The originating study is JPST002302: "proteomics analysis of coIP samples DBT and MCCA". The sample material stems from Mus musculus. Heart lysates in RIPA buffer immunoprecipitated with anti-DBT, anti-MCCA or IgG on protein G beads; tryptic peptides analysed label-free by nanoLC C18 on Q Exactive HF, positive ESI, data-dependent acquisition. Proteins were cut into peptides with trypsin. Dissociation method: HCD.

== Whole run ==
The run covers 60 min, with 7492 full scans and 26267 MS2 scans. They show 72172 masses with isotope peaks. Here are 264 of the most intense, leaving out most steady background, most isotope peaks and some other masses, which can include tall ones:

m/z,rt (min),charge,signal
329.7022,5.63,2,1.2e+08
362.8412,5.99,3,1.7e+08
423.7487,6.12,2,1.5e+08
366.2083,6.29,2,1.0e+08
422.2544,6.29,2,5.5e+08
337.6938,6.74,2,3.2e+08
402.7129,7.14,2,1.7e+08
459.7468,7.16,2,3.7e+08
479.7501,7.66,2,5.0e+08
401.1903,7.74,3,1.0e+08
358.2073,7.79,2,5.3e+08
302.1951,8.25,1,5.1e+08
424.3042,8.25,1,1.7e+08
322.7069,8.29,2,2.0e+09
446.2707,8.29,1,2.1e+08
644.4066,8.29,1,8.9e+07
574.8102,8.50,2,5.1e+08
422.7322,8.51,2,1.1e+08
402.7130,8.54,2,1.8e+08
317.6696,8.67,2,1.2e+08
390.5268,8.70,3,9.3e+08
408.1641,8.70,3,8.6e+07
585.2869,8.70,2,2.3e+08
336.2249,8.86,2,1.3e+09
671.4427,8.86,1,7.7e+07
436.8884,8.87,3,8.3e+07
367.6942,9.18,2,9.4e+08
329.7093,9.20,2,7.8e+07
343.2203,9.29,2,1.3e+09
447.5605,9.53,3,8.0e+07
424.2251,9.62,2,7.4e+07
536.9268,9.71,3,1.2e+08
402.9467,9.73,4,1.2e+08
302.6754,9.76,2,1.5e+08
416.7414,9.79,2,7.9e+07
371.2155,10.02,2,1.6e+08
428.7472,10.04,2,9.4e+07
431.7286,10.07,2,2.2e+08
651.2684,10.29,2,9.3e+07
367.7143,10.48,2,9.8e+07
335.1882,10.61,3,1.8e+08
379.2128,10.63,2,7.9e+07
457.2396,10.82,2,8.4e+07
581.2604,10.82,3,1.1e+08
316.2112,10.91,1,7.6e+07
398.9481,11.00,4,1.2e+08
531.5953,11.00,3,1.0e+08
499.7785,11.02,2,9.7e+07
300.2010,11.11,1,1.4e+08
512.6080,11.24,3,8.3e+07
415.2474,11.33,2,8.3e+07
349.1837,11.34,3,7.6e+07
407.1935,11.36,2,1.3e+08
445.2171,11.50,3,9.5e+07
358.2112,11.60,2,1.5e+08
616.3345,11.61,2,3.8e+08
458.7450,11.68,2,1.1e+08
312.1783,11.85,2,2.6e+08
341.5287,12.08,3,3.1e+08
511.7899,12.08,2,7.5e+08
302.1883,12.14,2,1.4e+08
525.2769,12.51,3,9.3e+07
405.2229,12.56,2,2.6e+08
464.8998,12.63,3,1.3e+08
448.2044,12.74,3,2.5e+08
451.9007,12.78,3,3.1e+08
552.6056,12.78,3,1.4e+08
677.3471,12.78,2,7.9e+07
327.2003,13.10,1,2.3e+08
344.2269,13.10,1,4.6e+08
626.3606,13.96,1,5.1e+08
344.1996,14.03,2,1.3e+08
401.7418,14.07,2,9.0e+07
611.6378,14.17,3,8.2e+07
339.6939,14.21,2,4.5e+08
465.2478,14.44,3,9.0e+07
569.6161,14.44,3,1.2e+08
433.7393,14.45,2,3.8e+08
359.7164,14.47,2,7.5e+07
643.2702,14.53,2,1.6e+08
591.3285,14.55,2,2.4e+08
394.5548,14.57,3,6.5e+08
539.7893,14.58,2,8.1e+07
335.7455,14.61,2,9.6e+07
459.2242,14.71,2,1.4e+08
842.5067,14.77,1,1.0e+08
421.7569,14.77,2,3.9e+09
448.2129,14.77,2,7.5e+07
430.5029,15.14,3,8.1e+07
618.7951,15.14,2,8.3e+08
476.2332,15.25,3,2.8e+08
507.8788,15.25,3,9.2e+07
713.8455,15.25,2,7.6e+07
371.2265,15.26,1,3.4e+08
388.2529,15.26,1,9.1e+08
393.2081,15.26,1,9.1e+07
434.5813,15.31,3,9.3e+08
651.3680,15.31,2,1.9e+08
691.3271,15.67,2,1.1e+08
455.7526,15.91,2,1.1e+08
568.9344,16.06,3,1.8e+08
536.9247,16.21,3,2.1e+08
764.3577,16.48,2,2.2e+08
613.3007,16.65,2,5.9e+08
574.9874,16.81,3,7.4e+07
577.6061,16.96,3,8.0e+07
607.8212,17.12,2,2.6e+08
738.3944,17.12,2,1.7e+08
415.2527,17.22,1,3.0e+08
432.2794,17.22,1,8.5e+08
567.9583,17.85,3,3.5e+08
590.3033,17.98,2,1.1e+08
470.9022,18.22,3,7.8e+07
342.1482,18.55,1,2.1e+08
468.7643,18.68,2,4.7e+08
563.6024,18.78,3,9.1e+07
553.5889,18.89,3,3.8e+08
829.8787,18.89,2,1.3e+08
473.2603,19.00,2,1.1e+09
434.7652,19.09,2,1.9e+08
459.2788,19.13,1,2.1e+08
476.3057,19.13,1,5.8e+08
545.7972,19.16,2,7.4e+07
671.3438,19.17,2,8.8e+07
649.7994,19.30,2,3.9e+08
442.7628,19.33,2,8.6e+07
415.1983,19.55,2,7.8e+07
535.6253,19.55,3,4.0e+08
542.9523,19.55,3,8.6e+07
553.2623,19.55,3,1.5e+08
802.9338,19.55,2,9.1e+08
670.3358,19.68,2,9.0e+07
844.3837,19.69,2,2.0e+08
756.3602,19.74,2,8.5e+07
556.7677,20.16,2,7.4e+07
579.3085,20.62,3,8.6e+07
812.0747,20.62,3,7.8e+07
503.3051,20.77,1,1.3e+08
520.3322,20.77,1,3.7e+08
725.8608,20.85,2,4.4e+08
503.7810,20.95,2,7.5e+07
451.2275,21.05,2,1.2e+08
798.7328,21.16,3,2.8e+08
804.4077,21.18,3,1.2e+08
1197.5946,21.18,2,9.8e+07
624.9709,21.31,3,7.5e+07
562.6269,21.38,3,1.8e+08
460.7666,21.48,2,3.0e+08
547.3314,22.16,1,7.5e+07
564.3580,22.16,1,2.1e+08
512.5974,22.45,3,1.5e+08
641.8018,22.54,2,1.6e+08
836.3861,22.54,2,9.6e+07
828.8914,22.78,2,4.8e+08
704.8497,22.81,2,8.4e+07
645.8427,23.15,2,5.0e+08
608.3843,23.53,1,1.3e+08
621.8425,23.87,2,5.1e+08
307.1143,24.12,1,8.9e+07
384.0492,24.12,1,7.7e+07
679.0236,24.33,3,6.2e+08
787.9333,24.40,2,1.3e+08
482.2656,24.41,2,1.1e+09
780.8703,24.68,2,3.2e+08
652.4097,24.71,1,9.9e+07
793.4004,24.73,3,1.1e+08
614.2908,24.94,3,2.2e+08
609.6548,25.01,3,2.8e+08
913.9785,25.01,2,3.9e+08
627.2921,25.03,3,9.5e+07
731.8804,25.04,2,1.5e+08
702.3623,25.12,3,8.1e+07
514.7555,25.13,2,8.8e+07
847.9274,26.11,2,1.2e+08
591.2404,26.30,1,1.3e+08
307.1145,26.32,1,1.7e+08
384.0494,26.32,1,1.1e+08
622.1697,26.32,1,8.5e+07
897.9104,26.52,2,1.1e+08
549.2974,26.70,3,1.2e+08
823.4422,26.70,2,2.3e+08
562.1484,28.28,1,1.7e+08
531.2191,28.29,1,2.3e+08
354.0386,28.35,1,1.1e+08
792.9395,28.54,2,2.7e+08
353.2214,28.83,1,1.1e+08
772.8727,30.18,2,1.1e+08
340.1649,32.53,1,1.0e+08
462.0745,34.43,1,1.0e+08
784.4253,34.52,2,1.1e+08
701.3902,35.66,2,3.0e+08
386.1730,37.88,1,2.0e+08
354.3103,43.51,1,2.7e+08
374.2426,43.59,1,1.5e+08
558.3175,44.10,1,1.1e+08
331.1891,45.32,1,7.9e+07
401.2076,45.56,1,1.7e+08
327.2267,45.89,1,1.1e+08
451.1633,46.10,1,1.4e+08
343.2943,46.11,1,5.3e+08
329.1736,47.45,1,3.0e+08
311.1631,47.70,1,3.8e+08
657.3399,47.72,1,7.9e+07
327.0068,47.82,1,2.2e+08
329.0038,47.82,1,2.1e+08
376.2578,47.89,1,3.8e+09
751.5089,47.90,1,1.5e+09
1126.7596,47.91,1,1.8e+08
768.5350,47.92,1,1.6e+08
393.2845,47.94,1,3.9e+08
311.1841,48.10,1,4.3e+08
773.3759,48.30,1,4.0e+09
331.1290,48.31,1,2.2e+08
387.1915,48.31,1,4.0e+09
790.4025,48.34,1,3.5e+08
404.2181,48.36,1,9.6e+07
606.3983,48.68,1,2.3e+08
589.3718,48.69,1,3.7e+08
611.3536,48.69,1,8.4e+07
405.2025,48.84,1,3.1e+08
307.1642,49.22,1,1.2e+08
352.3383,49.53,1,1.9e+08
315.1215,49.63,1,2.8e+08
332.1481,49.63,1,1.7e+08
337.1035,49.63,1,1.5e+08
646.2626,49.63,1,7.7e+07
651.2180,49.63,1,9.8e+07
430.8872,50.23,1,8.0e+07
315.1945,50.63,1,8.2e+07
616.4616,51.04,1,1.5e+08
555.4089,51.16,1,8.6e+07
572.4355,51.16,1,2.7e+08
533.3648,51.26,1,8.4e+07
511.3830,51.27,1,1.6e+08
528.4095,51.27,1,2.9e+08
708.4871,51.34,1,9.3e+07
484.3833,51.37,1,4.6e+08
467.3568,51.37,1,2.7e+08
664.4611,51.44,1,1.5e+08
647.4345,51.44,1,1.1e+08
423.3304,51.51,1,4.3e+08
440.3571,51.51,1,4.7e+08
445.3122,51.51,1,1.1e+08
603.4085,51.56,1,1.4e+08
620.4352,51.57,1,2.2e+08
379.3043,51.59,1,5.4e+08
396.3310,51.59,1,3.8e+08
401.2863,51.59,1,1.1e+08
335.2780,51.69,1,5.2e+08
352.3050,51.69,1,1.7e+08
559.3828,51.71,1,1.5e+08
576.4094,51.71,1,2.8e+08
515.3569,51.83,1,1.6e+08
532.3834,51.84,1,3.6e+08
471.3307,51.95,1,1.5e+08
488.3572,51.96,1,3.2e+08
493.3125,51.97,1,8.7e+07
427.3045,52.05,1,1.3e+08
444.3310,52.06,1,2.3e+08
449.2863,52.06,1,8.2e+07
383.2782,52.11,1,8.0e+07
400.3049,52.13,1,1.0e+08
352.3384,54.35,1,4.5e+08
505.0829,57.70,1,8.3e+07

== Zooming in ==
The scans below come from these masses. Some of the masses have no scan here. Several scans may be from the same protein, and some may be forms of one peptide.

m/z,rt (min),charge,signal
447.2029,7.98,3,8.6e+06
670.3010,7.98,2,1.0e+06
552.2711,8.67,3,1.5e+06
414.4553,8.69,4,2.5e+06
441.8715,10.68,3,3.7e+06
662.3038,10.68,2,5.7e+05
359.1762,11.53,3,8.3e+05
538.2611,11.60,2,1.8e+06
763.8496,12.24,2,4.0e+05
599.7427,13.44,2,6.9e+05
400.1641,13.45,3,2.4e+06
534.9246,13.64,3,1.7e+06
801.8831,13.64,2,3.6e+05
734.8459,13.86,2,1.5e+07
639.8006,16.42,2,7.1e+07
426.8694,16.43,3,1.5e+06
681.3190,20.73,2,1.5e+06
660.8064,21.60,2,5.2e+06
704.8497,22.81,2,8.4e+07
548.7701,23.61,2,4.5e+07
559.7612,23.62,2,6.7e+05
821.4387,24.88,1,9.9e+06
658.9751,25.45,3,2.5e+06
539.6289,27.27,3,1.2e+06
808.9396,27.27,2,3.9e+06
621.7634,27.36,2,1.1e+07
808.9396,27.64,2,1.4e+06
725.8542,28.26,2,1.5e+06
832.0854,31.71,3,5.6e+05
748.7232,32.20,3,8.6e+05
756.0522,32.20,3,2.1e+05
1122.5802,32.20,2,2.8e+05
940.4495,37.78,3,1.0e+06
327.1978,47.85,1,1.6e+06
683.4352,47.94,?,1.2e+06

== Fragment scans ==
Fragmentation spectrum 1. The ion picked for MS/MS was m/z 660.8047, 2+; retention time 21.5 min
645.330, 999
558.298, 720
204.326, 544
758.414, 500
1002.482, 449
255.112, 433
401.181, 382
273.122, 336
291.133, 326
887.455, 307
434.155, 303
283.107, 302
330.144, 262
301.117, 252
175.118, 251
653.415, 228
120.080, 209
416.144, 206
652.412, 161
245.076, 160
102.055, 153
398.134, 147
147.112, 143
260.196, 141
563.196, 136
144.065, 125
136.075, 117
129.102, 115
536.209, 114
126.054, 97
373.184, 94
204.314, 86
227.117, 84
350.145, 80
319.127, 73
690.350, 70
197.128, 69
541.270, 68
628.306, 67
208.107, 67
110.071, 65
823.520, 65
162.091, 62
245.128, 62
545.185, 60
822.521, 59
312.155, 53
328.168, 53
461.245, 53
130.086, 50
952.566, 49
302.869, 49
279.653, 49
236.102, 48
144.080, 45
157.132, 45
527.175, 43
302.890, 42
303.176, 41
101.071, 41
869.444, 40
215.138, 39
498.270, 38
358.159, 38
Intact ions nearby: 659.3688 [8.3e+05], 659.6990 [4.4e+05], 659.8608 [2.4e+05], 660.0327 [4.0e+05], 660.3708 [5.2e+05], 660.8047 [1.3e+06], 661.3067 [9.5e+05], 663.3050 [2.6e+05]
Sequence: [Acetyl]-EFDELSPSAQR
Match confidence: 75%
Fragment assignments: [(101.071, "imm(Q)"), (102.055, "imm(E)"), (120.080, "imm(F)"), (144.065, "a1+"), (175.118, "y1+"), (245.076, "internal DE"), (279.653, "y5++"), (291.133, "a2+"), (301.117, "b2-H2O+"), (303.176, "y2+"), (319.127, "b2+"), (358.159, "internal DEL"), (416.144, "b3-H2O+"), (434.155, "b3+"), (461.245, "y4+"), (541.270, "y5-NH3+"), (545.185, "b4-H2O+"), (558.298, "y5+"), (563.196, "b4+"), (628.306, "y6-NH3+"), (645.330, "y6+"), (758.414, "y7+"), (869.444, "y8-H2O+"), (887.455, "y8+"), (1002.482, "y9+")]

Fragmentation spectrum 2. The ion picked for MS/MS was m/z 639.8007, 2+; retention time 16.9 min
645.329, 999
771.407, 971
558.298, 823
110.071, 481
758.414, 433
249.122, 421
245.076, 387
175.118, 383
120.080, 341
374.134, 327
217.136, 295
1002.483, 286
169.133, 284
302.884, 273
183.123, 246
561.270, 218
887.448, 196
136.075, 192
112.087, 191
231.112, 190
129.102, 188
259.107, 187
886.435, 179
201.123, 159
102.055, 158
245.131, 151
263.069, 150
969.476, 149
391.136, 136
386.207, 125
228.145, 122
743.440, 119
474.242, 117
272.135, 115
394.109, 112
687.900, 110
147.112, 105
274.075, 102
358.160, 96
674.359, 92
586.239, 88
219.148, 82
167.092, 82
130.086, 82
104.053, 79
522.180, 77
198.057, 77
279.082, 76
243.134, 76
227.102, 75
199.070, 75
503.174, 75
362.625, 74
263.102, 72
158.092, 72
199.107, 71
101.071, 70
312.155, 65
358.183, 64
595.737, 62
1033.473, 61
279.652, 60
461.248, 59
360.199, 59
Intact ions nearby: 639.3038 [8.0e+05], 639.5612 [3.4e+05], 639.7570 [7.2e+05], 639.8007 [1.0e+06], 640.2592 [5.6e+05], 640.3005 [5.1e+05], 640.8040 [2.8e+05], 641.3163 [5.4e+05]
Sequence: EFDELSPSAQR
Match confidence: 99%
Fragment assignments: [(101.071, "imm(Q)"), (102.055, "a1+"), (112.087, "imm(R-NH3)"), (120.080, "imm(F)"), (158.092, "y1-NH3+"), (175.118, "y1+"), (249.122, "a2+"), (259.107, "b2-H2O+"), (279.652, "y5++"), (358.160, "internal DEL"), (374.134, "b3-H2O+"), (461.248, "y4+"), (503.174, "b4-H2O+"), (558.298, "y5+"), (645.329, "y6+"), (758.414, "y7+"), (887.448, "y8+"), (1002.483, "y9+")]

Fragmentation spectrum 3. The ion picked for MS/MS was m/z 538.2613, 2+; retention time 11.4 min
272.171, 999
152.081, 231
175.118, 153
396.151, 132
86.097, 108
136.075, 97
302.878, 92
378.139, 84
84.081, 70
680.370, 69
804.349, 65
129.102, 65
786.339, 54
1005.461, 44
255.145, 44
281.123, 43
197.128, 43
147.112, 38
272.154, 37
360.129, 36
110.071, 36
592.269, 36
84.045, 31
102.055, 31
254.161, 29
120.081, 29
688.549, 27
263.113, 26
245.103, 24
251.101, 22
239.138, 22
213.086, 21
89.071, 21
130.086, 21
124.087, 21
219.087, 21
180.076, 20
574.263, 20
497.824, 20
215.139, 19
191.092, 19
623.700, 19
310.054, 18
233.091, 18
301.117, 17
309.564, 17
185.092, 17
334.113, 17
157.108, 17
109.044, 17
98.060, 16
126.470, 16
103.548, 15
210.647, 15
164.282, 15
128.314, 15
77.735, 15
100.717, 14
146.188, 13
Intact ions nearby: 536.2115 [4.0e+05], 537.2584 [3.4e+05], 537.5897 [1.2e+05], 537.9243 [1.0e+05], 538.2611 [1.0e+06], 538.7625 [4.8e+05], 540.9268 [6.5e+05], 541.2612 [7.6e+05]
Sequence: [Acetyl]-HTDPVPDPR
Match confidence: 85%
Fragment assignments: [(110.071, "imm(H)"), (152.081, "a1+"), (157.108, "y1-H2O+"), (175.118, "y1+"), (180.076, "b1+"), (185.092, "internal DP-CO"), (197.128, "internal PV"), (213.086, "internal DP"), (254.161, "y2-H2O+"), (255.145, "y2-NH3+"), (263.113, "b2-H2O+"), (272.171, "y2+"), (281.123, "b2+"), (378.139, "b3-H2O+"), (396.151, "b3+"), (574.263, "b5-H2O+"), (592.269, "b5+"), (680.370, "y6+"), (786.339, "b7-H2O+"), (804.349, "b7+")]

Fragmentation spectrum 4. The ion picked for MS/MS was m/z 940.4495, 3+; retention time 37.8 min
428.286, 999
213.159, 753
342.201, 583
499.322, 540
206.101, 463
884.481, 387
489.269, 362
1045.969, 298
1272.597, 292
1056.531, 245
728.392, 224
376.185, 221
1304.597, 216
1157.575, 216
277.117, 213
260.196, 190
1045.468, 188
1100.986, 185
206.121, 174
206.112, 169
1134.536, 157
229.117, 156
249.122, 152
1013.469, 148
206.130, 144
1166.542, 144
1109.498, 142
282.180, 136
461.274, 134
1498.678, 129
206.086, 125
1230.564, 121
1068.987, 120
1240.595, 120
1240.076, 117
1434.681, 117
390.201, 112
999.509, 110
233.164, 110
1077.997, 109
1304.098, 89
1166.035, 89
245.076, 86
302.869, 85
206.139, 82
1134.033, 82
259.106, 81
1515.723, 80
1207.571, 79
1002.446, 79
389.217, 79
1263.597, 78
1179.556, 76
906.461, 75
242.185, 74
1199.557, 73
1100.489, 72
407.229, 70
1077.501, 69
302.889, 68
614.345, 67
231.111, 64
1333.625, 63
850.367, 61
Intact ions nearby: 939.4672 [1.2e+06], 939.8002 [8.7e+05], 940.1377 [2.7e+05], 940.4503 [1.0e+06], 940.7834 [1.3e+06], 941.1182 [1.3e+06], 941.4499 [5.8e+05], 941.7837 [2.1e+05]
Sequence: IVEFLQSFDEITAM[Oxidation]TGDGVNDAPALK plus a sodium ion in place of a proton (+21.982 Da), site not determined
Match confidence: 90%
Fragment assignments: [(206.130, "y4-NH3++"), (213.159, "b2+"), (229.117, "internal VE"), (242.185, "y2-H2O+"), (249.122, "internal EF-CO"), (259.106, "internal EF-H2O"), (260.196, "y2+"), (277.117, "internal EF"), (282.180, "internal PAL"), (342.201, "b3+"), (376.185, "internal VEF"), (389.217, "internal FLQ"), (390.201, "internal EFL"), (428.286, "y4+"), (461.274, "a4+"), (489.269, "b4+"), (499.322, "y5+"), (614.345, "y6+"), (728.392, "y7+"), (884.481, "y9+"), (999.509, "y10+"), (1013.469, "y20-CH4SO++"), (1045.468, "y20++"), (1045.969, "y20++ 13C"), (1056.531, "y11+"), (1077.501, "y21-CH4SO++"), (1077.997, "y21-CH4SO++ 13C"), (1100.489, "y21-H2O++"), (1100.986, "y21-NH3++"), (1109.498, "y21++"), (1134.033, "y22-CH4SO++"), (1134.536, "y22-CH4SO++ 13C"), (1157.575, "y12+"), (1166.035, "y22++"), (1166.542, "y22++ 13C"), (1230.564, "b10+"), (1304.098, "y24++"), (1304.597, "y24++ 13C"), (1515.723, "b13+")]

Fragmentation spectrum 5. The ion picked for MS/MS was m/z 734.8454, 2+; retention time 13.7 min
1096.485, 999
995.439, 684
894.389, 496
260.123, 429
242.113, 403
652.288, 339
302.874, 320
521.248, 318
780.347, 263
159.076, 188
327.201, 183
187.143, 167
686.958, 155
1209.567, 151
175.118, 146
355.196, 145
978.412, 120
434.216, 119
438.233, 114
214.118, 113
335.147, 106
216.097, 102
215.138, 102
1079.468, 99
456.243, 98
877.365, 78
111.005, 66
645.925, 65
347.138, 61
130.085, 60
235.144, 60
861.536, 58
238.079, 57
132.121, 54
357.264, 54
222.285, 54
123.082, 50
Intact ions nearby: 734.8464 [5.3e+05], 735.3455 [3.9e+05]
Sequence: TGTLTTNQMSVC[Carbamidomethyl]R
Match confidence: 99%
Fragment assignments: [(159.076, "b2+"), (175.118, "y1+"), (187.143, "internal TL-CO"), (215.138, "internal TL"), (216.097, "internal TN"), (242.113, "b3-H2O+"), (260.123, "b3+"), (335.147, "y2+"), (347.138, "internal QMS"), (355.196, "b4-H2O+"), (434.216, "y3+"), (456.243, "b5-H2O+"), (521.248, "y4+"), (652.288, "y5+"), (780.347, "y6+"), (877.365, "y7-NH3+"), (894.389, "y7+"), (978.412, "y8-NH3+"), (995.439, "y8+"), (1096.485, "y9+"), (1209.567, "y10+")]

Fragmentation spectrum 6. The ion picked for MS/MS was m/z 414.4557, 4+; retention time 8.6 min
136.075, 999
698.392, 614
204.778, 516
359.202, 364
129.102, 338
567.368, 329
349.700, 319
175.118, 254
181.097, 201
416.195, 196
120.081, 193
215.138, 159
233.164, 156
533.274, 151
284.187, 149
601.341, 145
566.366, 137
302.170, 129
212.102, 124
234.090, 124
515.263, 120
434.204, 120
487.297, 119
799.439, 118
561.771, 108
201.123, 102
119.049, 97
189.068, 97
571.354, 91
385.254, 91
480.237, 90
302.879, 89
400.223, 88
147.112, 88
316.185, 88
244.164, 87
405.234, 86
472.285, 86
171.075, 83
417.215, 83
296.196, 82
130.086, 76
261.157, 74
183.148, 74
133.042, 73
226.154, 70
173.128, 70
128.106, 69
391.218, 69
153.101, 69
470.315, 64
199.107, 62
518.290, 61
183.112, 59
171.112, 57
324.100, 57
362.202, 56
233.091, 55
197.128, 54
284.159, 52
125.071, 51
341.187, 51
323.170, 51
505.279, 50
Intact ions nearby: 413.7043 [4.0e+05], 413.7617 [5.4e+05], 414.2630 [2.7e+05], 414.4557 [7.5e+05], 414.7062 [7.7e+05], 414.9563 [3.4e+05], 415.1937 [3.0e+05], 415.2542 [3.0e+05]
Sequence: KSMSVYC[Carbamidomethyl]TPNKPSR
Match confidence: 99%
Fragment assignments: [(133.042, "imm(C(cam))"), (136.075, "imm(Y)"), (175.118, "y1+"), (199.107, "b2-NH3+"), (212.102, "internal PN"), (226.154, "internal KP"), (324.100, "internal YC[Carbamidomethyl]"), (349.700, "y6++"), (359.202, "y3+"), (391.218, "y7-H2O++"), (400.223, "y7++"), (416.195, "b4-H2O+"), (434.204, "b4+"), (480.237, "y8++"), (487.297, "y4+"), (505.279, "a5+"), (515.263, "b5-H2O+"), (533.274, "b5+"), (561.771, "y9++"), (601.341, "y5+"), (698.392, "y6+"), (799.439, "y7+")]

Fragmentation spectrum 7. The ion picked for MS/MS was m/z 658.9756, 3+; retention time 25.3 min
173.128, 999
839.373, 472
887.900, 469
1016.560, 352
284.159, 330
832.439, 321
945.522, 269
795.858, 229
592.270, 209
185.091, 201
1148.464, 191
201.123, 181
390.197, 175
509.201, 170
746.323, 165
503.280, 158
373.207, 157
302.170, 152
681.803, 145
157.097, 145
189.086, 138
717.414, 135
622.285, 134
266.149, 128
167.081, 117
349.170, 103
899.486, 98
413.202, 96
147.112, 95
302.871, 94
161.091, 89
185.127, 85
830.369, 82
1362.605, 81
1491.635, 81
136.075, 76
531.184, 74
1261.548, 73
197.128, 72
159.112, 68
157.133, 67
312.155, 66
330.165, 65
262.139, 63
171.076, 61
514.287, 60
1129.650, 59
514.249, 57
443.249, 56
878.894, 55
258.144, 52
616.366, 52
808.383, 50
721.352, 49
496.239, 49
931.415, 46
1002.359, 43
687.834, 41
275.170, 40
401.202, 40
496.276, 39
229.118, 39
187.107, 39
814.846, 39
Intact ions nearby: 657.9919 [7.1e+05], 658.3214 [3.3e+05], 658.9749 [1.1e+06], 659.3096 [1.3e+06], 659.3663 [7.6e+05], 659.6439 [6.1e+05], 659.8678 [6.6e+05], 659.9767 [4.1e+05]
Sequence: unassigned

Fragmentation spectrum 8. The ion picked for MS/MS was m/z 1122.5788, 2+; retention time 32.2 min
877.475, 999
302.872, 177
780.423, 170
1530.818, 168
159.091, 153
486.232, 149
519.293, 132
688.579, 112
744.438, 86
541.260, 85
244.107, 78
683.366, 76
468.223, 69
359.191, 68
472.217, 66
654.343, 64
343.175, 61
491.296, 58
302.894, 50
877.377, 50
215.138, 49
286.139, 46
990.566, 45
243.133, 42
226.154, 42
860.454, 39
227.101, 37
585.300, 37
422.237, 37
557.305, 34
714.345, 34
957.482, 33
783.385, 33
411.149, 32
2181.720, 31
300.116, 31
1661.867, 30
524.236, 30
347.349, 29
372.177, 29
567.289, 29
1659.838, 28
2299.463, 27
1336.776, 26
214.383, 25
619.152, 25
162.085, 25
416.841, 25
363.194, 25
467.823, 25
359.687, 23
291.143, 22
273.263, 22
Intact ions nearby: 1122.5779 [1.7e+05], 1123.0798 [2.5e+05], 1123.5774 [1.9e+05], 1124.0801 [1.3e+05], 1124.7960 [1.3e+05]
Sequence: EIWGVEPSDLQIPPPNLPKD
Match confidence: 90%
Fragment assignments: [(159.091, "imm(W)"), (215.138, "a2+"), (226.154, "internal PK"), (227.101, "internal EP"), (243.133, "b2+"), (244.107, "internal WG"), (286.139, "internal GVE"), (300.116, "internal PSD"), (343.175, "internal WGV"), (359.191, "y3+"), (422.237, "internal PPNL"), (468.223, "b4-H2O+"), (472.217, "internal WGVE"), (486.232, "b4+"), (519.293, "internal PPPNL"), (541.260, "internal PSDLQ"), (557.305, "a5+"), (567.289, "b5-H2O+"), (585.300, "b5+"), (654.343, "internal PSDLQI"), (683.366, "y6+"), (714.345, "b6+"), (780.423, "y7+"), (860.454, "y8-NH3+"), (877.475, "y8+"), (990.566, "y9+"), (1530.818, "y14+"), (1659.838, "y15+")]

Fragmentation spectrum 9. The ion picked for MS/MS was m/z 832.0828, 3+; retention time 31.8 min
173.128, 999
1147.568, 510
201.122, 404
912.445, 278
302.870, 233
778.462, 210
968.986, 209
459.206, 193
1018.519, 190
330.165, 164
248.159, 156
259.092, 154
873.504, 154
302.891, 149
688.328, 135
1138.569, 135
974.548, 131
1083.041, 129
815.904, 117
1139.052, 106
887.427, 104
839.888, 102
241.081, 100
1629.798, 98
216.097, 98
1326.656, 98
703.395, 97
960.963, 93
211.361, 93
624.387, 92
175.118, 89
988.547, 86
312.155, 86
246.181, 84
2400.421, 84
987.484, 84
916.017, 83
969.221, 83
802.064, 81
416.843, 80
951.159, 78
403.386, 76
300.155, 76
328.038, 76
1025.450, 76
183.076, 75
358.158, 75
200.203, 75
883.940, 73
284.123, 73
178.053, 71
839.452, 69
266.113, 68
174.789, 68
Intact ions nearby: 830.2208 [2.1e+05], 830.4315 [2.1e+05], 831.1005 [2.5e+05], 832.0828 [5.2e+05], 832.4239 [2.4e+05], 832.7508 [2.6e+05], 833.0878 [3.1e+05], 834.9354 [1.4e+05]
Sequence: TVEEVLGHFGVNESTGLSLEQVK plus a sodium ion in place of a proton (+21.982 Da), site not determined
Match confidence: 90%
Fragment assignments: [(173.128, "a2+"), (201.122, "b2+"), (241.081, "internal EE-H2O"), (246.181, "y2+"), (259.092, "internal EE"), (312.155, "b3-H2O+"), (330.165, "b3+"), (358.158, "internal VEE"), (459.206, "b4+"), (703.395, "y6+"), (839.888, "b16++"), (873.504, "y8+"), (883.940, "y16++"), (887.427, "b17-H2O++"), (912.445, "y17++"), (968.986, "y18++"), (974.548, "y9+"), (987.484, "b19-H2O++"), (1018.519, "y19++"), (1083.041, "y20++"), (1139.052, "y21-NH3++"), (1147.568, "y21++"), (1326.656, "y12+"), (1629.798, "y15+")]

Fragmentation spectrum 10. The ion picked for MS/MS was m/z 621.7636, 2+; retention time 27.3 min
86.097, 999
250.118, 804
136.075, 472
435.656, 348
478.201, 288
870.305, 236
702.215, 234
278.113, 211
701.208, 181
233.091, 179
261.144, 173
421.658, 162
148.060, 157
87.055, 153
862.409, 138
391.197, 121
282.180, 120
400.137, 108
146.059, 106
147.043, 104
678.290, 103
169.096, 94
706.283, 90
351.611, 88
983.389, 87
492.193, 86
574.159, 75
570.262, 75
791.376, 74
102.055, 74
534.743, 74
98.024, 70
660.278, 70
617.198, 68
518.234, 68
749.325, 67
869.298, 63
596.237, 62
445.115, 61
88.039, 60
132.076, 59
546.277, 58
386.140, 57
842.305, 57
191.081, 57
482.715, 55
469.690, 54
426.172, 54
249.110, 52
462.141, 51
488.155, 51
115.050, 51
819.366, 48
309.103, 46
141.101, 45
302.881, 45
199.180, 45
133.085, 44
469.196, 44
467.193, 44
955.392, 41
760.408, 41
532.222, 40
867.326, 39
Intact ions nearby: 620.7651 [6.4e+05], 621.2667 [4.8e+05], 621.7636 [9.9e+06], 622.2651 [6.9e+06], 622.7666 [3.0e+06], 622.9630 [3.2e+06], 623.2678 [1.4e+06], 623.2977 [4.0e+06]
Sequence: NYLEQPAILE, carrying an iron(III) ion in place of three protons (+52.911 Da) at an undetermined site
Match confidence: 75%
Fragment assignments: [(86.097, "imm(L/I)"), (87.055, "a1+"), (102.055, "imm(E)"), (136.075, "imm(Y)"), (141.101, "internal PA-CO"), (148.060, "y1+"), (169.096, "internal PA"), (250.118, "a2+"), (261.144, "y2+"), (278.113, "b2+"), (282.180, "internal PAI"), (391.197, "b3+"), (701.208, "b5+"), (869.298, "b7+")]

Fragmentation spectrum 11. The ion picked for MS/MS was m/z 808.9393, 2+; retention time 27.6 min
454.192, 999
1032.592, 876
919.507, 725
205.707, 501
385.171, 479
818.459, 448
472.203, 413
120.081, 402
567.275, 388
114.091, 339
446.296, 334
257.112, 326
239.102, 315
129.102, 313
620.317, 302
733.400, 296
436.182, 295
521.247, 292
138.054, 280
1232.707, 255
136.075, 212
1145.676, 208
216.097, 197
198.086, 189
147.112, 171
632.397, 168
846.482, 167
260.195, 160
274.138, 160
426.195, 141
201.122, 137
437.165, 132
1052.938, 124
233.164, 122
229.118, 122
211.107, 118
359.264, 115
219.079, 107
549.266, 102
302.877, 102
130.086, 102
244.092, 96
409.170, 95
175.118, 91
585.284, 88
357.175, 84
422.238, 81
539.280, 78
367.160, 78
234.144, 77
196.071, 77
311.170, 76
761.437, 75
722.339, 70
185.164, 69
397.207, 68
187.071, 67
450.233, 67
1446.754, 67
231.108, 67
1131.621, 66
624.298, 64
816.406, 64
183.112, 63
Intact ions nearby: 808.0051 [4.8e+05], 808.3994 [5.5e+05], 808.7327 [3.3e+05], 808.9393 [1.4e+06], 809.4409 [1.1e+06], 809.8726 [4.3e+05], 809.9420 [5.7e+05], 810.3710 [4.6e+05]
Sequence: [Acetyl]-VDQSILTGESVSVIK
Match confidence: 90%
Fragment assignments: [(114.091, "a1+"), (129.102, "y1-H2O+"), (130.086, "y1-NH3+"), (147.112, "y1+"), (183.112, "internal SI-H2O"), (187.071, "internal GE"), (198.086, "internal QS-H2O"), (201.122, "internal SI"), (216.097, "internal QS"), (229.118, "a2+"), (239.102, "b2-H2O+"), (244.092, "internal DQ"), (257.112, "b2+"), (260.195, "y2+"), (274.138, "internal SVS"), (357.175, "a3+"), (359.264, "y3+"), (367.160, "b3-H2O+"), (385.171, "b3+"), (446.296, "y4+"), (454.192, "b4-H2O+"), (472.203, "b4+"), (567.275, "b5-H2O+"), (585.284, "b5+"), (632.397, "y6+"), (761.437, "y7+"), (818.459, "y8+"), (919.507, "y9+"), (1032.592, "y10+"), (1145.676, "y11+"), (1232.707, "y12+")]

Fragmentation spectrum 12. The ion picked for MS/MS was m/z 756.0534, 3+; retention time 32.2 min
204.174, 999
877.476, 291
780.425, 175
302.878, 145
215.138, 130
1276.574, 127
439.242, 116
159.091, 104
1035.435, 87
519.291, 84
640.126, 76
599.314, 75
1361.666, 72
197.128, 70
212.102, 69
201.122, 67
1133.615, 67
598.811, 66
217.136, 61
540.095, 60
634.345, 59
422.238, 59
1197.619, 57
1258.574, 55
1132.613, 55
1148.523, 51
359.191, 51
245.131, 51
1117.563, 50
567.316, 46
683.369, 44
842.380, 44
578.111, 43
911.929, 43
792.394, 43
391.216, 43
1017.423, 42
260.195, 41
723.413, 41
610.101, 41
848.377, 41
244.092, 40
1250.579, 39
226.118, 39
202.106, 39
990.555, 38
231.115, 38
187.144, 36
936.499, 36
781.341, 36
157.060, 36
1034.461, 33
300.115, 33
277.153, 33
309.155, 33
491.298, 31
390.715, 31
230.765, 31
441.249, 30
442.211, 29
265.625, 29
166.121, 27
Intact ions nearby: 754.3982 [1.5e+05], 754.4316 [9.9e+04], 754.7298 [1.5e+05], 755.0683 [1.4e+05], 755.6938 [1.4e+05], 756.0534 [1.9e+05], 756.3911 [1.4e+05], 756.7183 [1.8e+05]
Sequence: EIWGVEPSDLQIPPPNLPKD with a sodium ion in place of a proton (+21.982 Da) (unlocalised)
Match confidence: 40%
Fragment assignments: [(159.091, "imm(W)"), (309.155, "internal PPN"), (359.191, "y3+"), (390.715, "y7++"), (422.238, "internal PPNL"), (439.242, "y8++"), (519.291, "internal PPPNL"), (683.369, "y6+"), (780.425, "y7+"), (877.476, "y8+"), (990.555, "y9+"), (1017.423, "b9-H2O+"), (1035.435, "b9+"), (1148.523, "b10+"), (1258.574, "b11-H2O+"), (1276.574, "b11+")]

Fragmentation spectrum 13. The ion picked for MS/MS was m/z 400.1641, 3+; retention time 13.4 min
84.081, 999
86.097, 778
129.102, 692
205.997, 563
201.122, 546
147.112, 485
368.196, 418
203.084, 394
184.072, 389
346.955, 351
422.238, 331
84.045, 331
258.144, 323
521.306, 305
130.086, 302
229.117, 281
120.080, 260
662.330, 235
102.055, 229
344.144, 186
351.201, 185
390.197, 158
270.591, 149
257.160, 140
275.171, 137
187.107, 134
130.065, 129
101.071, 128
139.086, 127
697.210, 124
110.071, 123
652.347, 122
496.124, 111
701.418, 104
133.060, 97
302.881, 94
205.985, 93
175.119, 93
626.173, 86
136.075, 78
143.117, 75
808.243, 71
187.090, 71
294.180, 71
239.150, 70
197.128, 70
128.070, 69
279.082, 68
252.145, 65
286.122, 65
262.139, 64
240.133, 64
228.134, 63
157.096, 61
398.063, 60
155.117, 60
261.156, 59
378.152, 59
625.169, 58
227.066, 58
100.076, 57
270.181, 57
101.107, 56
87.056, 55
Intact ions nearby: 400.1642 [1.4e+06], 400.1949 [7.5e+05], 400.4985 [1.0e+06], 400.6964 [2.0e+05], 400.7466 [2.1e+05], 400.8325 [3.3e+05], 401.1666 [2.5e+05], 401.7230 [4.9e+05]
Sequence: VEDVEALDQK with an iron(III) ion in place of three protons (+52.911 Da); the site is not settled
Match confidence: 90%
Fragment assignments: [(84.045, "imm(E-H2O)"), (84.081, "imm(K-NH3)"), (86.097, "imm(L/I)"), (101.071, "imm(Q)"), (101.107, "imm(K)"), (102.055, "imm(E)"), (129.102, "y1-H2O+"), (130.086, "y1-NH3+"), (147.112, "y1+"), (187.090, "y3-NH3++"), (201.122, "a2+"), (229.117, "b2+"), (252.145, "y4++"), (257.160, "y2-H2O+"), (258.144, "y2-NH3+"), (275.171, "y2+"), (390.197, "y3+"), (496.124, "b4+"), (625.169, "b5+")]

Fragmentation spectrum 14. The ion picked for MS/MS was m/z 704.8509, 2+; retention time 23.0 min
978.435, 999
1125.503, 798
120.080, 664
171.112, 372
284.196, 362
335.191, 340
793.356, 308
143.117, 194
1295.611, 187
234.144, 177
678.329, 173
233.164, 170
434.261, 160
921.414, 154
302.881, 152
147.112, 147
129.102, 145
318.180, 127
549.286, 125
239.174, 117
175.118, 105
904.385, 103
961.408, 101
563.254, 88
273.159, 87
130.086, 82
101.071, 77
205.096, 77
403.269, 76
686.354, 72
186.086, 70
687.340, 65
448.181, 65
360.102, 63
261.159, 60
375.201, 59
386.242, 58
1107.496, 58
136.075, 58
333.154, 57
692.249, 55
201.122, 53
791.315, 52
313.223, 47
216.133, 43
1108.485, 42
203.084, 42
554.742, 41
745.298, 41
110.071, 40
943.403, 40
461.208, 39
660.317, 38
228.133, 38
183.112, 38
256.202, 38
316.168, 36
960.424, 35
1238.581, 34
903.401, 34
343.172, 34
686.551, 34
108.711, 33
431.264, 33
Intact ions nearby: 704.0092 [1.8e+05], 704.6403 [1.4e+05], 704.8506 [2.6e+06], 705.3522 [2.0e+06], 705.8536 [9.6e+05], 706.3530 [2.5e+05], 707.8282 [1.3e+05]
Sequence: IGIFGQDEDVTSK
Match confidence: 99%
Fragment assignments: [(101.071, "imm(Q)"), (120.080, "imm(F)"), (129.102, "y1-H2O+"), (130.086, "y1-NH3+"), (143.117, "a2+"), (147.112, "y1+"), (171.112, "b2+"), (183.112, "internal VT-H2O"), (186.086, "internal GQ"), (201.122, "internal VT"), (205.096, "internal FG"), (216.133, "y2-H2O+"), (233.164, "internal IF-CO"), (234.144, "y2+"), (256.202, "a3+"), (261.159, "internal IF"), (284.196, "b3+"), (318.180, "internal GIF"), (333.154, "internal FGQ"), (335.191, "y3+"), (360.102, "internal DED"), (375.201, "internal GIFG"), (403.269, "a4+"), (431.264, "b4+"), (434.261, "y4+"), (448.181, "internal FGQD"), (461.208, "y8++"), (549.286, "y5+"), (554.742, "y10-NH3++"), (563.254, "y10++"), (660.317, "y6-H2O+"), (678.329, "y6+"), (793.356, "y7+"), (903.401, "y8-H2O+"), (904.385, "y8-NH3+"), (921.414, "y8+"), (960.424, "y9-H2O+"), (961.408, "y9-NH3+"), (978.435, "y9+"), (1107.496, "y10-H2O+"), (1108.485, "y10-NH3+"), (1125.503, "y10+"), (1238.581, "y11+"), (1295.611, "y12+")]

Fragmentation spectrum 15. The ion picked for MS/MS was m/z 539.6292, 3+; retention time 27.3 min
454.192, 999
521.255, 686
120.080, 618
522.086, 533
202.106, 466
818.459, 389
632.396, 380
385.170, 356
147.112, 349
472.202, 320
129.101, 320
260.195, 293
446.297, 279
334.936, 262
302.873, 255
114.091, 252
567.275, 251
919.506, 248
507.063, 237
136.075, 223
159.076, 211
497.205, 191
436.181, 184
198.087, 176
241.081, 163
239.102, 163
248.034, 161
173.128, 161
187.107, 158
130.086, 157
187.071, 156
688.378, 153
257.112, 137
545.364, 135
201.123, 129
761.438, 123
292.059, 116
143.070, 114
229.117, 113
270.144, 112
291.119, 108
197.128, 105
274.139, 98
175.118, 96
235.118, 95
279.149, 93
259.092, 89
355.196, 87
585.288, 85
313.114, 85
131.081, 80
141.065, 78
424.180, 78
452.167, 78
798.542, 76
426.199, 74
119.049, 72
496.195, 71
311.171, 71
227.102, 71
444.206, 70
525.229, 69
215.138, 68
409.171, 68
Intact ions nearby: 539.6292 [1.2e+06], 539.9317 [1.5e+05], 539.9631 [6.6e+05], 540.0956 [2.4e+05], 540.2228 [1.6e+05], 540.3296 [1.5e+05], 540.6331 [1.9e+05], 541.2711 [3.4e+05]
The same neutral mass as scan 11, at another charge and at about the same time. Shared peaks include that scan's b5+, y1+, y2+, y4+, y6+, y7+, y8+ and y9+.
Sequence: [Acetyl]-VDQSILTGESVSVIK
Match confidence: 90%
Fragment assignments: [(114.091, "a1+"), (129.101, "y1-H2O+"), (130.086, "y1-NH3+"), (131.081, "internal TG-CO"), (141.065, "internal TG-H2O"), (147.112, "y1+"), (159.076, "internal TG"), (173.128, "internal SI-CO"), (187.071, "internal GE"), (187.107, "internal SV"), (201.123, "internal SI"), (215.138, "y4-NH3++"), (229.117, "a2+"), (239.102, "b2-H2O+"), (257.112, "b2+"), (260.195, "y2+"), (274.139, "internal SVS"), (385.170, "b3+"), (444.206, "a4+"), (446.297, "y4+"), (454.192, "b4-H2O+"), (472.202, "b4+"), (545.364, "y5+"), (567.275, "b5-H2O+"), (585.288, "b5+"), (632.396, "y6+"), (761.438, "y7+"), (818.459, "y8+"), (919.506, "y9+")]

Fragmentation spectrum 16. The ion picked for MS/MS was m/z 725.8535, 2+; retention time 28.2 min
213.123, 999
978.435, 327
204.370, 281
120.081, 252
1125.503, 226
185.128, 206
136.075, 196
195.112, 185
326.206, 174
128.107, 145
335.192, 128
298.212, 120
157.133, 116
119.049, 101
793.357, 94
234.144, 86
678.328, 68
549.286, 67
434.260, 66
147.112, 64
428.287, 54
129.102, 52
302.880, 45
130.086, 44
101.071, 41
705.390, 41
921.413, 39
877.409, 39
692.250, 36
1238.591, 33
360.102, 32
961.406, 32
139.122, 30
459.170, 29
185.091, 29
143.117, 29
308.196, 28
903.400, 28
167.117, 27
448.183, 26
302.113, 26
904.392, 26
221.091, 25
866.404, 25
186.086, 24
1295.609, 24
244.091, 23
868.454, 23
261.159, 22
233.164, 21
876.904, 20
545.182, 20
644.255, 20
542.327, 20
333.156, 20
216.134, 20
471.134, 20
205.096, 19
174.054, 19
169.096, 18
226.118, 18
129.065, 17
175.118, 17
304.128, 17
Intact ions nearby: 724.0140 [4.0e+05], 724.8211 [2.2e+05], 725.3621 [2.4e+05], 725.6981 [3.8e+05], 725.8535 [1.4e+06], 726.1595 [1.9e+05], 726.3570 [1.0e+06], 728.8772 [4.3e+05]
Relative to scan 14, the neutral mass is about 42.01 Da heavier. The peaks in common include scan 14's y5+, y6+, y7+, y8+, y9+, y10+, y11+ and y12+. Moved by the same mass: scan 14's b2+ to 213.123, b3+ to 326.206.
Sequence: [Acetyl]-IGIFGQDEDVTSK
Match confidence: 85%
Fragment assignments: [(101.071, "imm(Q)"), (120.081, "imm(F)"), (128.107, "a1+"), (129.102, "y1-H2O+"), (130.086, "y1-NH3+"), (147.112, "y1+"), (185.128, "a2+"), (186.086, "internal GQ"), (195.112, "b2-H2O+"), (205.096, "internal FG"), (213.123, "b2+"), (216.134, "y2-H2O+"), (233.164, "internal IF-CO"), (234.144, "y2+"), (244.091, "internal QD"), (261.159, "internal IF"), (298.212, "a3+"), (308.196, "b3-H2O+"), (326.206, "b3+"), (333.156, "internal FGQ"), (335.192, "y3+"), (360.102, "internal DED"), (434.260, "y4+"), (448.183, "internal FGQD"), (459.170, "internal DEDV"), (549.286, "y5+"), (678.328, "y6+"), (793.357, "y7+"), (903.400, "y8-H2O+"), (904.392, "y8-NH3+"), (921.413, "y8+"), (961.406, "y9-NH3+"), (978.435, "y9+"), (1125.503, "y10+"), (1238.591, "y11+"), (1295.609, "y12+")]

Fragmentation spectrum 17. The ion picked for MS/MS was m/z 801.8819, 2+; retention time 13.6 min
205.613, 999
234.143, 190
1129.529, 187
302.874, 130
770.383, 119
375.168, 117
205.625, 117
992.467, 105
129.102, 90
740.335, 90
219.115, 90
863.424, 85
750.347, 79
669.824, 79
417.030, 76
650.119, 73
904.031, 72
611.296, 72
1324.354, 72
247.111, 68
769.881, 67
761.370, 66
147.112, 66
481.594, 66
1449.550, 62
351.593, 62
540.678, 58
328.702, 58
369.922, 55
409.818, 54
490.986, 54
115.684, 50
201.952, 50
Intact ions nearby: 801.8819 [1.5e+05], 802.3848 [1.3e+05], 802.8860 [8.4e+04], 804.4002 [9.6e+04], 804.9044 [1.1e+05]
Sequence: M[Oxidation]VQVHELGC[Carbamidomethyl]EGISK
Match confidence: 99%
Fragment assignments: [(129.102, "y1-H2O+"), (147.112, "y1+"), (219.115, "a2+"), (234.143, "y2+"), (247.111, "b2+"), (375.168, "b3+"), (611.296, "b5+"), (669.824, "y12-H2O++"), (740.335, "b6+"), (750.347, "y7+"), (769.881, "prec-CH4SO++"), (770.383, "prec-CH4SO++ 13C"), (863.424, "y8+"), (992.467, "y9+"), (1129.529, "y10+")]

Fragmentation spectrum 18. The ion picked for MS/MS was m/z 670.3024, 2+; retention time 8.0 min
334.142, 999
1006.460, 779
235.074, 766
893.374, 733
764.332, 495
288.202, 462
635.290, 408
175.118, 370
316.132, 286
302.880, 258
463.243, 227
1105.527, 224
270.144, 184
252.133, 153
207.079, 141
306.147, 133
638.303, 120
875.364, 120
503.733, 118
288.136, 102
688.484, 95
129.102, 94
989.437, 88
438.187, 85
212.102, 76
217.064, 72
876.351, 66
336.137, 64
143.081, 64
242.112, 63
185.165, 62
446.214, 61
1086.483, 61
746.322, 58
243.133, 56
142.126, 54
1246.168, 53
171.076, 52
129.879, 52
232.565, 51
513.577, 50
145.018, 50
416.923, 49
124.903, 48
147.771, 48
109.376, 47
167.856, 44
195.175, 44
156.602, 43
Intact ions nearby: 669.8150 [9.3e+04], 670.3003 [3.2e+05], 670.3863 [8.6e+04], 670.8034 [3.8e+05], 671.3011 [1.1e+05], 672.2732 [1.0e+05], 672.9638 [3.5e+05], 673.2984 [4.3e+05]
Sequence: M[Oxidation]SVIEEGDC[Carbamidomethyl]KR
Match confidence: 99%
Fragment assignments: [(171.076, "b2-CH4SO+"), (175.118, "y1+"), (207.079, "a2+"), (217.064, "b2-H2O+"), (235.074, "b2+"), (243.133, "internal IE"), (270.144, "b3-CH4SO+"), (306.147, "a3+"), (316.132, "b3-H2O+"), (334.142, "b3+"), (438.187, "y7-H2O++"), (446.214, "y3-NH3+"), (463.243, "y3+"), (503.733, "y8++"), (635.290, "y5+"), (638.303, "prec-CH4SO++"), (746.322, "y6-H2O+"), (764.332, "y6+"), (875.364, "y7-H2O+"), (876.351, "y7-NH3+"), (893.374, "y7+"), (989.437, "y8-NH3+"), (1006.460, "y8+"), (1105.527, "y9+")]

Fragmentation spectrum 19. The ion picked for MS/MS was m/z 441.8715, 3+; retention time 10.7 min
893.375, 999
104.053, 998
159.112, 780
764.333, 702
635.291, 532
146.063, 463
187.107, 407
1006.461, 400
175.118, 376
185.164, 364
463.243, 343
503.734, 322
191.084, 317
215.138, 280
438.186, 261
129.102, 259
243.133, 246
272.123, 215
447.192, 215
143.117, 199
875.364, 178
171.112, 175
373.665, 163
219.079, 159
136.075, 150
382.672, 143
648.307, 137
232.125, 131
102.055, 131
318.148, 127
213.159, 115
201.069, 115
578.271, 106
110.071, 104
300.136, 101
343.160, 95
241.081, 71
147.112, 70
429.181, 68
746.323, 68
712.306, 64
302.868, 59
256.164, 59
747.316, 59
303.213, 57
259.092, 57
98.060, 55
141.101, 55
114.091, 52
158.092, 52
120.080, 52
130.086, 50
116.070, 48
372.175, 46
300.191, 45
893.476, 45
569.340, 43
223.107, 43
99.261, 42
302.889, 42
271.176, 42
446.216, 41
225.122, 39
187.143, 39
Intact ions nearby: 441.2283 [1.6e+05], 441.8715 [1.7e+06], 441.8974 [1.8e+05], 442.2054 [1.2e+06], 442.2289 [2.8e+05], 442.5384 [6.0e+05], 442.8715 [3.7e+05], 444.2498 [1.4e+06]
Against scan 18, this peptide measures about 16.00 Da lighter. The peaks in common include that scan's y1+, y3+, y5+, y6+, y7+, y8+ and y8++. Shifted by that mass: scan 18's b2+ to 219.079, b3+ to 318.148.
Sequence: MSVIEEGDC[Carbamidomethyl]KR
Match confidence: 99%
Fragment assignments: [(102.055, "imm(E)"), (104.053, "imm(M)"), (158.092, "y1-NH3+"), (159.112, "internal SV-CO"), (175.118, "y1+"), (185.164, "internal VI-CO"), (187.107, "internal SV"), (191.084, "a2+"), (201.069, "b2-H2O+"), (213.159, "internal VI"), (215.138, "internal IE-CO"), (219.079, "b2+"), (225.122, "internal IE-H2O"), (232.125, "y3++"), (241.081, "internal EE-H2O"), (243.133, "internal IE"), (259.092, "internal EE"), (300.136, "b3-H2O+"), (300.191, "internal SVI"), (303.213, "y2+"), (318.148, "b3+"), (372.175, "internal IEE"), (373.665, "y6-H2O++"), (382.672, "y6++"), (438.186, "y7-H2O++"), (446.216, "y3-NH3+"), (447.192, "y7++"), (463.243, "y3+"), (503.734, "y8++"), (578.271, "y4+"), (635.291, "y5+"), (746.323, "y6-H2O+"), (764.333, "y6+"), (875.364, "y7-H2O+"), (893.375, "y7+"), (1006.461, "y8+")]

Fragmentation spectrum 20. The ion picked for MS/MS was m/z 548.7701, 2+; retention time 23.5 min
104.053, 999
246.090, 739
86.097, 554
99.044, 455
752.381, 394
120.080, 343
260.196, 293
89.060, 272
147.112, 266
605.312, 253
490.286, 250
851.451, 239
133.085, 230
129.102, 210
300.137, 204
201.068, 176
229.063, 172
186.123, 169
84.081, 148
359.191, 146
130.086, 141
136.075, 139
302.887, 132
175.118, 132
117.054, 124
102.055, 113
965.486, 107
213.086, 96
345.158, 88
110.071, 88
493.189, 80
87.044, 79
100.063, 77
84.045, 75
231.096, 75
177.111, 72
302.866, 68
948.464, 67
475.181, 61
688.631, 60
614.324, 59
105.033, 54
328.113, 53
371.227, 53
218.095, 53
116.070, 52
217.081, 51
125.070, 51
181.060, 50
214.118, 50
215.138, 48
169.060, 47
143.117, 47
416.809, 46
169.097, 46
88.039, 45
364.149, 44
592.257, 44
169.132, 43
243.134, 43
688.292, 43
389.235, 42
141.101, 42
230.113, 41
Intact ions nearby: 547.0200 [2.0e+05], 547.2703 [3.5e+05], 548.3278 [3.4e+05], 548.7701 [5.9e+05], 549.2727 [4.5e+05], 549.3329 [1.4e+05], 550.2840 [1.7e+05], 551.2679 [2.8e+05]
Sequence: MNVFDTELK
Match confidence: 99%
Fragment assignments: [(84.045, "imm(E-H2O)"), (84.081, "imm(K-NH3)"), (86.097, "imm(L/I)"), (88.039, "imm(D)"), (102.055, "imm(E)"), (104.053, "imm(M)"), (120.080, "imm(F)"), (129.102, "y1-H2O+"), (130.086, "y1-NH3+"), (147.112, "y1+"), (186.123, "internal NV-CO"), (213.086, "internal TE-H2O"), (214.118, "internal NV"), (215.138, "internal EL-CO"), (217.081, "internal DT"), (218.095, "a2+"), (229.063, "b2-NH3+"), (231.096, "internal TE"), (243.134, "internal EL"), (246.090, "b2+"), (260.196, "y2+"), (345.158, "b3+"), (364.149, "internal FDT"), (371.227, "y3-H2O+"), (389.235, "y3+"), (490.286, "y4+"), (493.189, "internal FDTE"), (605.312, "y5+"), (752.381, "y6+"), (851.451, "y7+"), (948.464, "y8-NH3+"), (965.486, "y8+")]

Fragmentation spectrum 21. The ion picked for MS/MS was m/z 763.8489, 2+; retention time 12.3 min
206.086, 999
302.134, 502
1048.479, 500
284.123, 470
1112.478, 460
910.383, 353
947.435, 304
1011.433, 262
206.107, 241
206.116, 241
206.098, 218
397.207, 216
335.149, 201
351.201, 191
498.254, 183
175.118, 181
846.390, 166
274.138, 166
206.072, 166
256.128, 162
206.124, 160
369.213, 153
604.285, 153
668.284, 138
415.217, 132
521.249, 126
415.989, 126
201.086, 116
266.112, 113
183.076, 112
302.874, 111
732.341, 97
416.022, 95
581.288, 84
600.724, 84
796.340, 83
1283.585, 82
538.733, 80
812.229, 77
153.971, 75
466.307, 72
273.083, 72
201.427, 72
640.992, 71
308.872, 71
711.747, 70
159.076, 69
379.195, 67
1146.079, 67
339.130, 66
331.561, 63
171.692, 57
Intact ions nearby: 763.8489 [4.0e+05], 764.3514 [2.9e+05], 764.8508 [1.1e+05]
Compared with scan 5, this peptide measures about 58.01 Da heavier. Shared peaks include scan 5's y1+, y2+ and y4+.
Sequence: [Acetyl]-TGTLTTNQM[Oxidation]SVC[Carbamidomethyl]R
Match confidence: 90%
Fragment assignments: [(159.076, "internal GT"), (175.118, "y1+"), (183.076, "b2-H2O+"), (201.086, "b2+"), (274.138, "a3+"), (284.123, "b3-H2O+"), (302.134, "b3+"), (335.149, "y2+"), (397.207, "b4-H2O+"), (415.217, "b4+"), (498.254, "b5-H2O+"), (521.249, "y4+"), (604.285, "y10-H2O++"), (668.284, "y5+"), (732.341, "y6-CH4SO+"), (796.340, "y6+"), (846.390, "y7-CH4SO+"), (910.383, "y7+"), (947.435, "y8-CH4SO+"), (1011.433, "y8+"), (1048.479, "y9-CH4SO+"), (1112.478, "y9+")]

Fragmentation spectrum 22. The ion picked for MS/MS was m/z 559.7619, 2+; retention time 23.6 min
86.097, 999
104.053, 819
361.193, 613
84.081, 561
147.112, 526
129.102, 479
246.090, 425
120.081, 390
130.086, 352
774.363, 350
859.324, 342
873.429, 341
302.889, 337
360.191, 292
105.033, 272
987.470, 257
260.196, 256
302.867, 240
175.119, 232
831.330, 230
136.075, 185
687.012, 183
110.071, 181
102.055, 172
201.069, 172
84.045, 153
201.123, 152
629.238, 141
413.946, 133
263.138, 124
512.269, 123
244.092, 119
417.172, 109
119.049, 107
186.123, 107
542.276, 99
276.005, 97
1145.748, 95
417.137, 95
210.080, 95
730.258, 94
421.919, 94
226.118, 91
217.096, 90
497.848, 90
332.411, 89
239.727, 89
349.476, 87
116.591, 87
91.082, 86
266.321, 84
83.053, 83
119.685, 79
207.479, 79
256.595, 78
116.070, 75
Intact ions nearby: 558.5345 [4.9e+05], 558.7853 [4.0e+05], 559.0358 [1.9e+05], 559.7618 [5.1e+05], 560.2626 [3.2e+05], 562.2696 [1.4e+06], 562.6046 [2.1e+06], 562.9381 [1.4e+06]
Relative to scan 20, the neutral mass is about 21.98 Da heavier. Recurring here: that scan's b2+, y1+ and y2+. Shifted by that mass: scan 20's y4+ to 512.269, y6+ to 774.363, y7+ to 873.429, y8+ to 987.470.
Sequence: MNVFDTELK with a sodium ion in place of a proton (+21.982 Da) (unlocalised)
Match confidence: 90%
Fragment assignments: [(84.081, "imm(K-NH3)"), (86.097, "imm(L/I)"), (104.053, "imm(M)"), (120.081, "imm(F)"), (129.102, "y1-H2O+"), (130.086, "y1-NH3+"), (147.112, "y1+"), (246.090, "b2+"), (260.196, "y2+"), (512.269, "y4+"), (774.363, "y6+"), (831.330, "a7+"), (859.324, "b7+"), (873.429, "y7+"), (987.470, "y8+")]

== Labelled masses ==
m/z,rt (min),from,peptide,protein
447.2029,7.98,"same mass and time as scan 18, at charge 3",M[Oxidation]SVIEEGDC[Carbamidomethyl]KR,Pygb
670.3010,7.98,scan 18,M[Oxidation]SVIEEGDC[Carbamidomethyl]KR,Pygb
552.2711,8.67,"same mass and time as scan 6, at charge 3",KSMSVYC[Carbamidomethyl]TPNKPSR,Atp2a2
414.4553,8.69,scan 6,KSMSVYC[Carbamidomethyl]TPNKPSR,Atp2a2
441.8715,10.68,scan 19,MSVIEEGDC[Carbamidomethyl]KR,Pygb
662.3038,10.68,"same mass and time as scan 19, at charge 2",MSVIEEGDC[Carbamidomethyl]KR,Pygb
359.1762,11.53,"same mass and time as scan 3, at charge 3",[Acetyl]-HTDPVPDPR,Atp2a2 (or a close relative)
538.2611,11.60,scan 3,[Acetyl]-HTDPVPDPR,Atp2a2 (or a close relative)
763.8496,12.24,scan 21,[Acetyl]-TGTLTTNQM[Oxidation]SVC[Carbamidomethyl]R,Atp2a2 (or a close relative)
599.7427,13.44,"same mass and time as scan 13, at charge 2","VEDVEALDQK plus an iron(III) ion in place of three protons (+52.911 Da), site not determined",Pygb
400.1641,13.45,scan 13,"VEDVEALDQK, carrying an iron(III) ion in place of three protons (+52.911 Da) at an undetermined site",Pygb
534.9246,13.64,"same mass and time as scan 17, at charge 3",M[Oxidation]VQVHELGC[Carbamidomethyl]EGISK,Sec23a
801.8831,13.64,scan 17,M[Oxidation]VQVHELGC[Carbamidomethyl]EGISK,Sec23a
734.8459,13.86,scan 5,TGTLTTNQMSVC[Carbamidomethyl]R,Atp2a2 (or a close relative)
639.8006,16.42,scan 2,EFDELSPSAQR,Atp2a2
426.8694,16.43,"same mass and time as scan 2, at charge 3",EFDELSPSAQR,Atp2a2
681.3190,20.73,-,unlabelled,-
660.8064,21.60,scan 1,[Acetyl]-EFDELSPSAQR (uncertain),"Atp2a2, if the peptide is right"
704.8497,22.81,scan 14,IGIFGQDEDVTSK,Atp2a2
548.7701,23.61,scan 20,MNVFDTELK,Atp2a2
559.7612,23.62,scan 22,"MNVFDTELK, carrying a sodium ion in place of a proton (+21.982 Da) at an undetermined site",Atp2a2
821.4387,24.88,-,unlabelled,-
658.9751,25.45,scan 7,unlabelled,-
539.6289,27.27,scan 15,[Acetyl]-VDQSILTGESVSVIK,Atp2a2 (or a close relative)
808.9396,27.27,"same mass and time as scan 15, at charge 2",[Acetyl]-VDQSILTGESVSVIK,Atp2a2 (or a close relative)
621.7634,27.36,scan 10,"NYLEQPAILE, carrying an iron(III) ion in place of three protons (+52.911 Da) at an undetermined site (uncertain)","a variant or close relative of Atp2a2, if the peptide is right"
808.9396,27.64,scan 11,[Acetyl]-VDQSILTGESVSVIK,Atp2a2 (or a close relative)
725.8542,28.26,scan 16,[Acetyl]-IGIFGQDEDVTSK,Atp2a2
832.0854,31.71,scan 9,"TVEEVLGHFGVNESTGLSLEQVK, carrying a sodium ion in place of a proton (+21.982 Da) at an undetermined site",Atp2a2
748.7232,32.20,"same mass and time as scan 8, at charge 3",EIWGVEPSDLQIPPPNLPKD,Pygb
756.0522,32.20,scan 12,"EIWGVEPSDLQIPPPNLPKD plus a sodium ion in place of a proton (+21.982 Da), site not determined (only a guess)","Pygb, if the peptide is right"
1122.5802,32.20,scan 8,EIWGVEPSDLQIPPPNLPKD,Pygb
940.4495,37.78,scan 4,IVEFLQSFDEITAM[Oxidation]TGDGVNDAPALK with a sodium ion in place of a proton (+21.982 Da) (unlocalised),Atp2a2
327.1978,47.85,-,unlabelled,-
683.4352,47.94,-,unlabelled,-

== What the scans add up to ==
- Scans 2, 3, 4, 5, 6, 9, 11, 14, 15, 16, 20, 21 and 22: 9 peptides of Sarcoplasmic/endoplasmic reticulum calcium ATPase 2 (Atp2a2, O55143). These scans cover residues 8-30, 175-198, 353-365, 452-460, 492-505, 638-650, 656-666 and 686-711 of its 1044 residues. 3 of the peptides could also come from a close relative. Scans 1 and 10 may belong here too.
- Scans 8, 13, 18 and 19: 3 peptides of Glycogen phosphorylase, brain form (Pygb, Q8CI94). These scans cover residues 429-439, 716-725 and 824-843 of its 843 residues. Scan 12 may belong here too.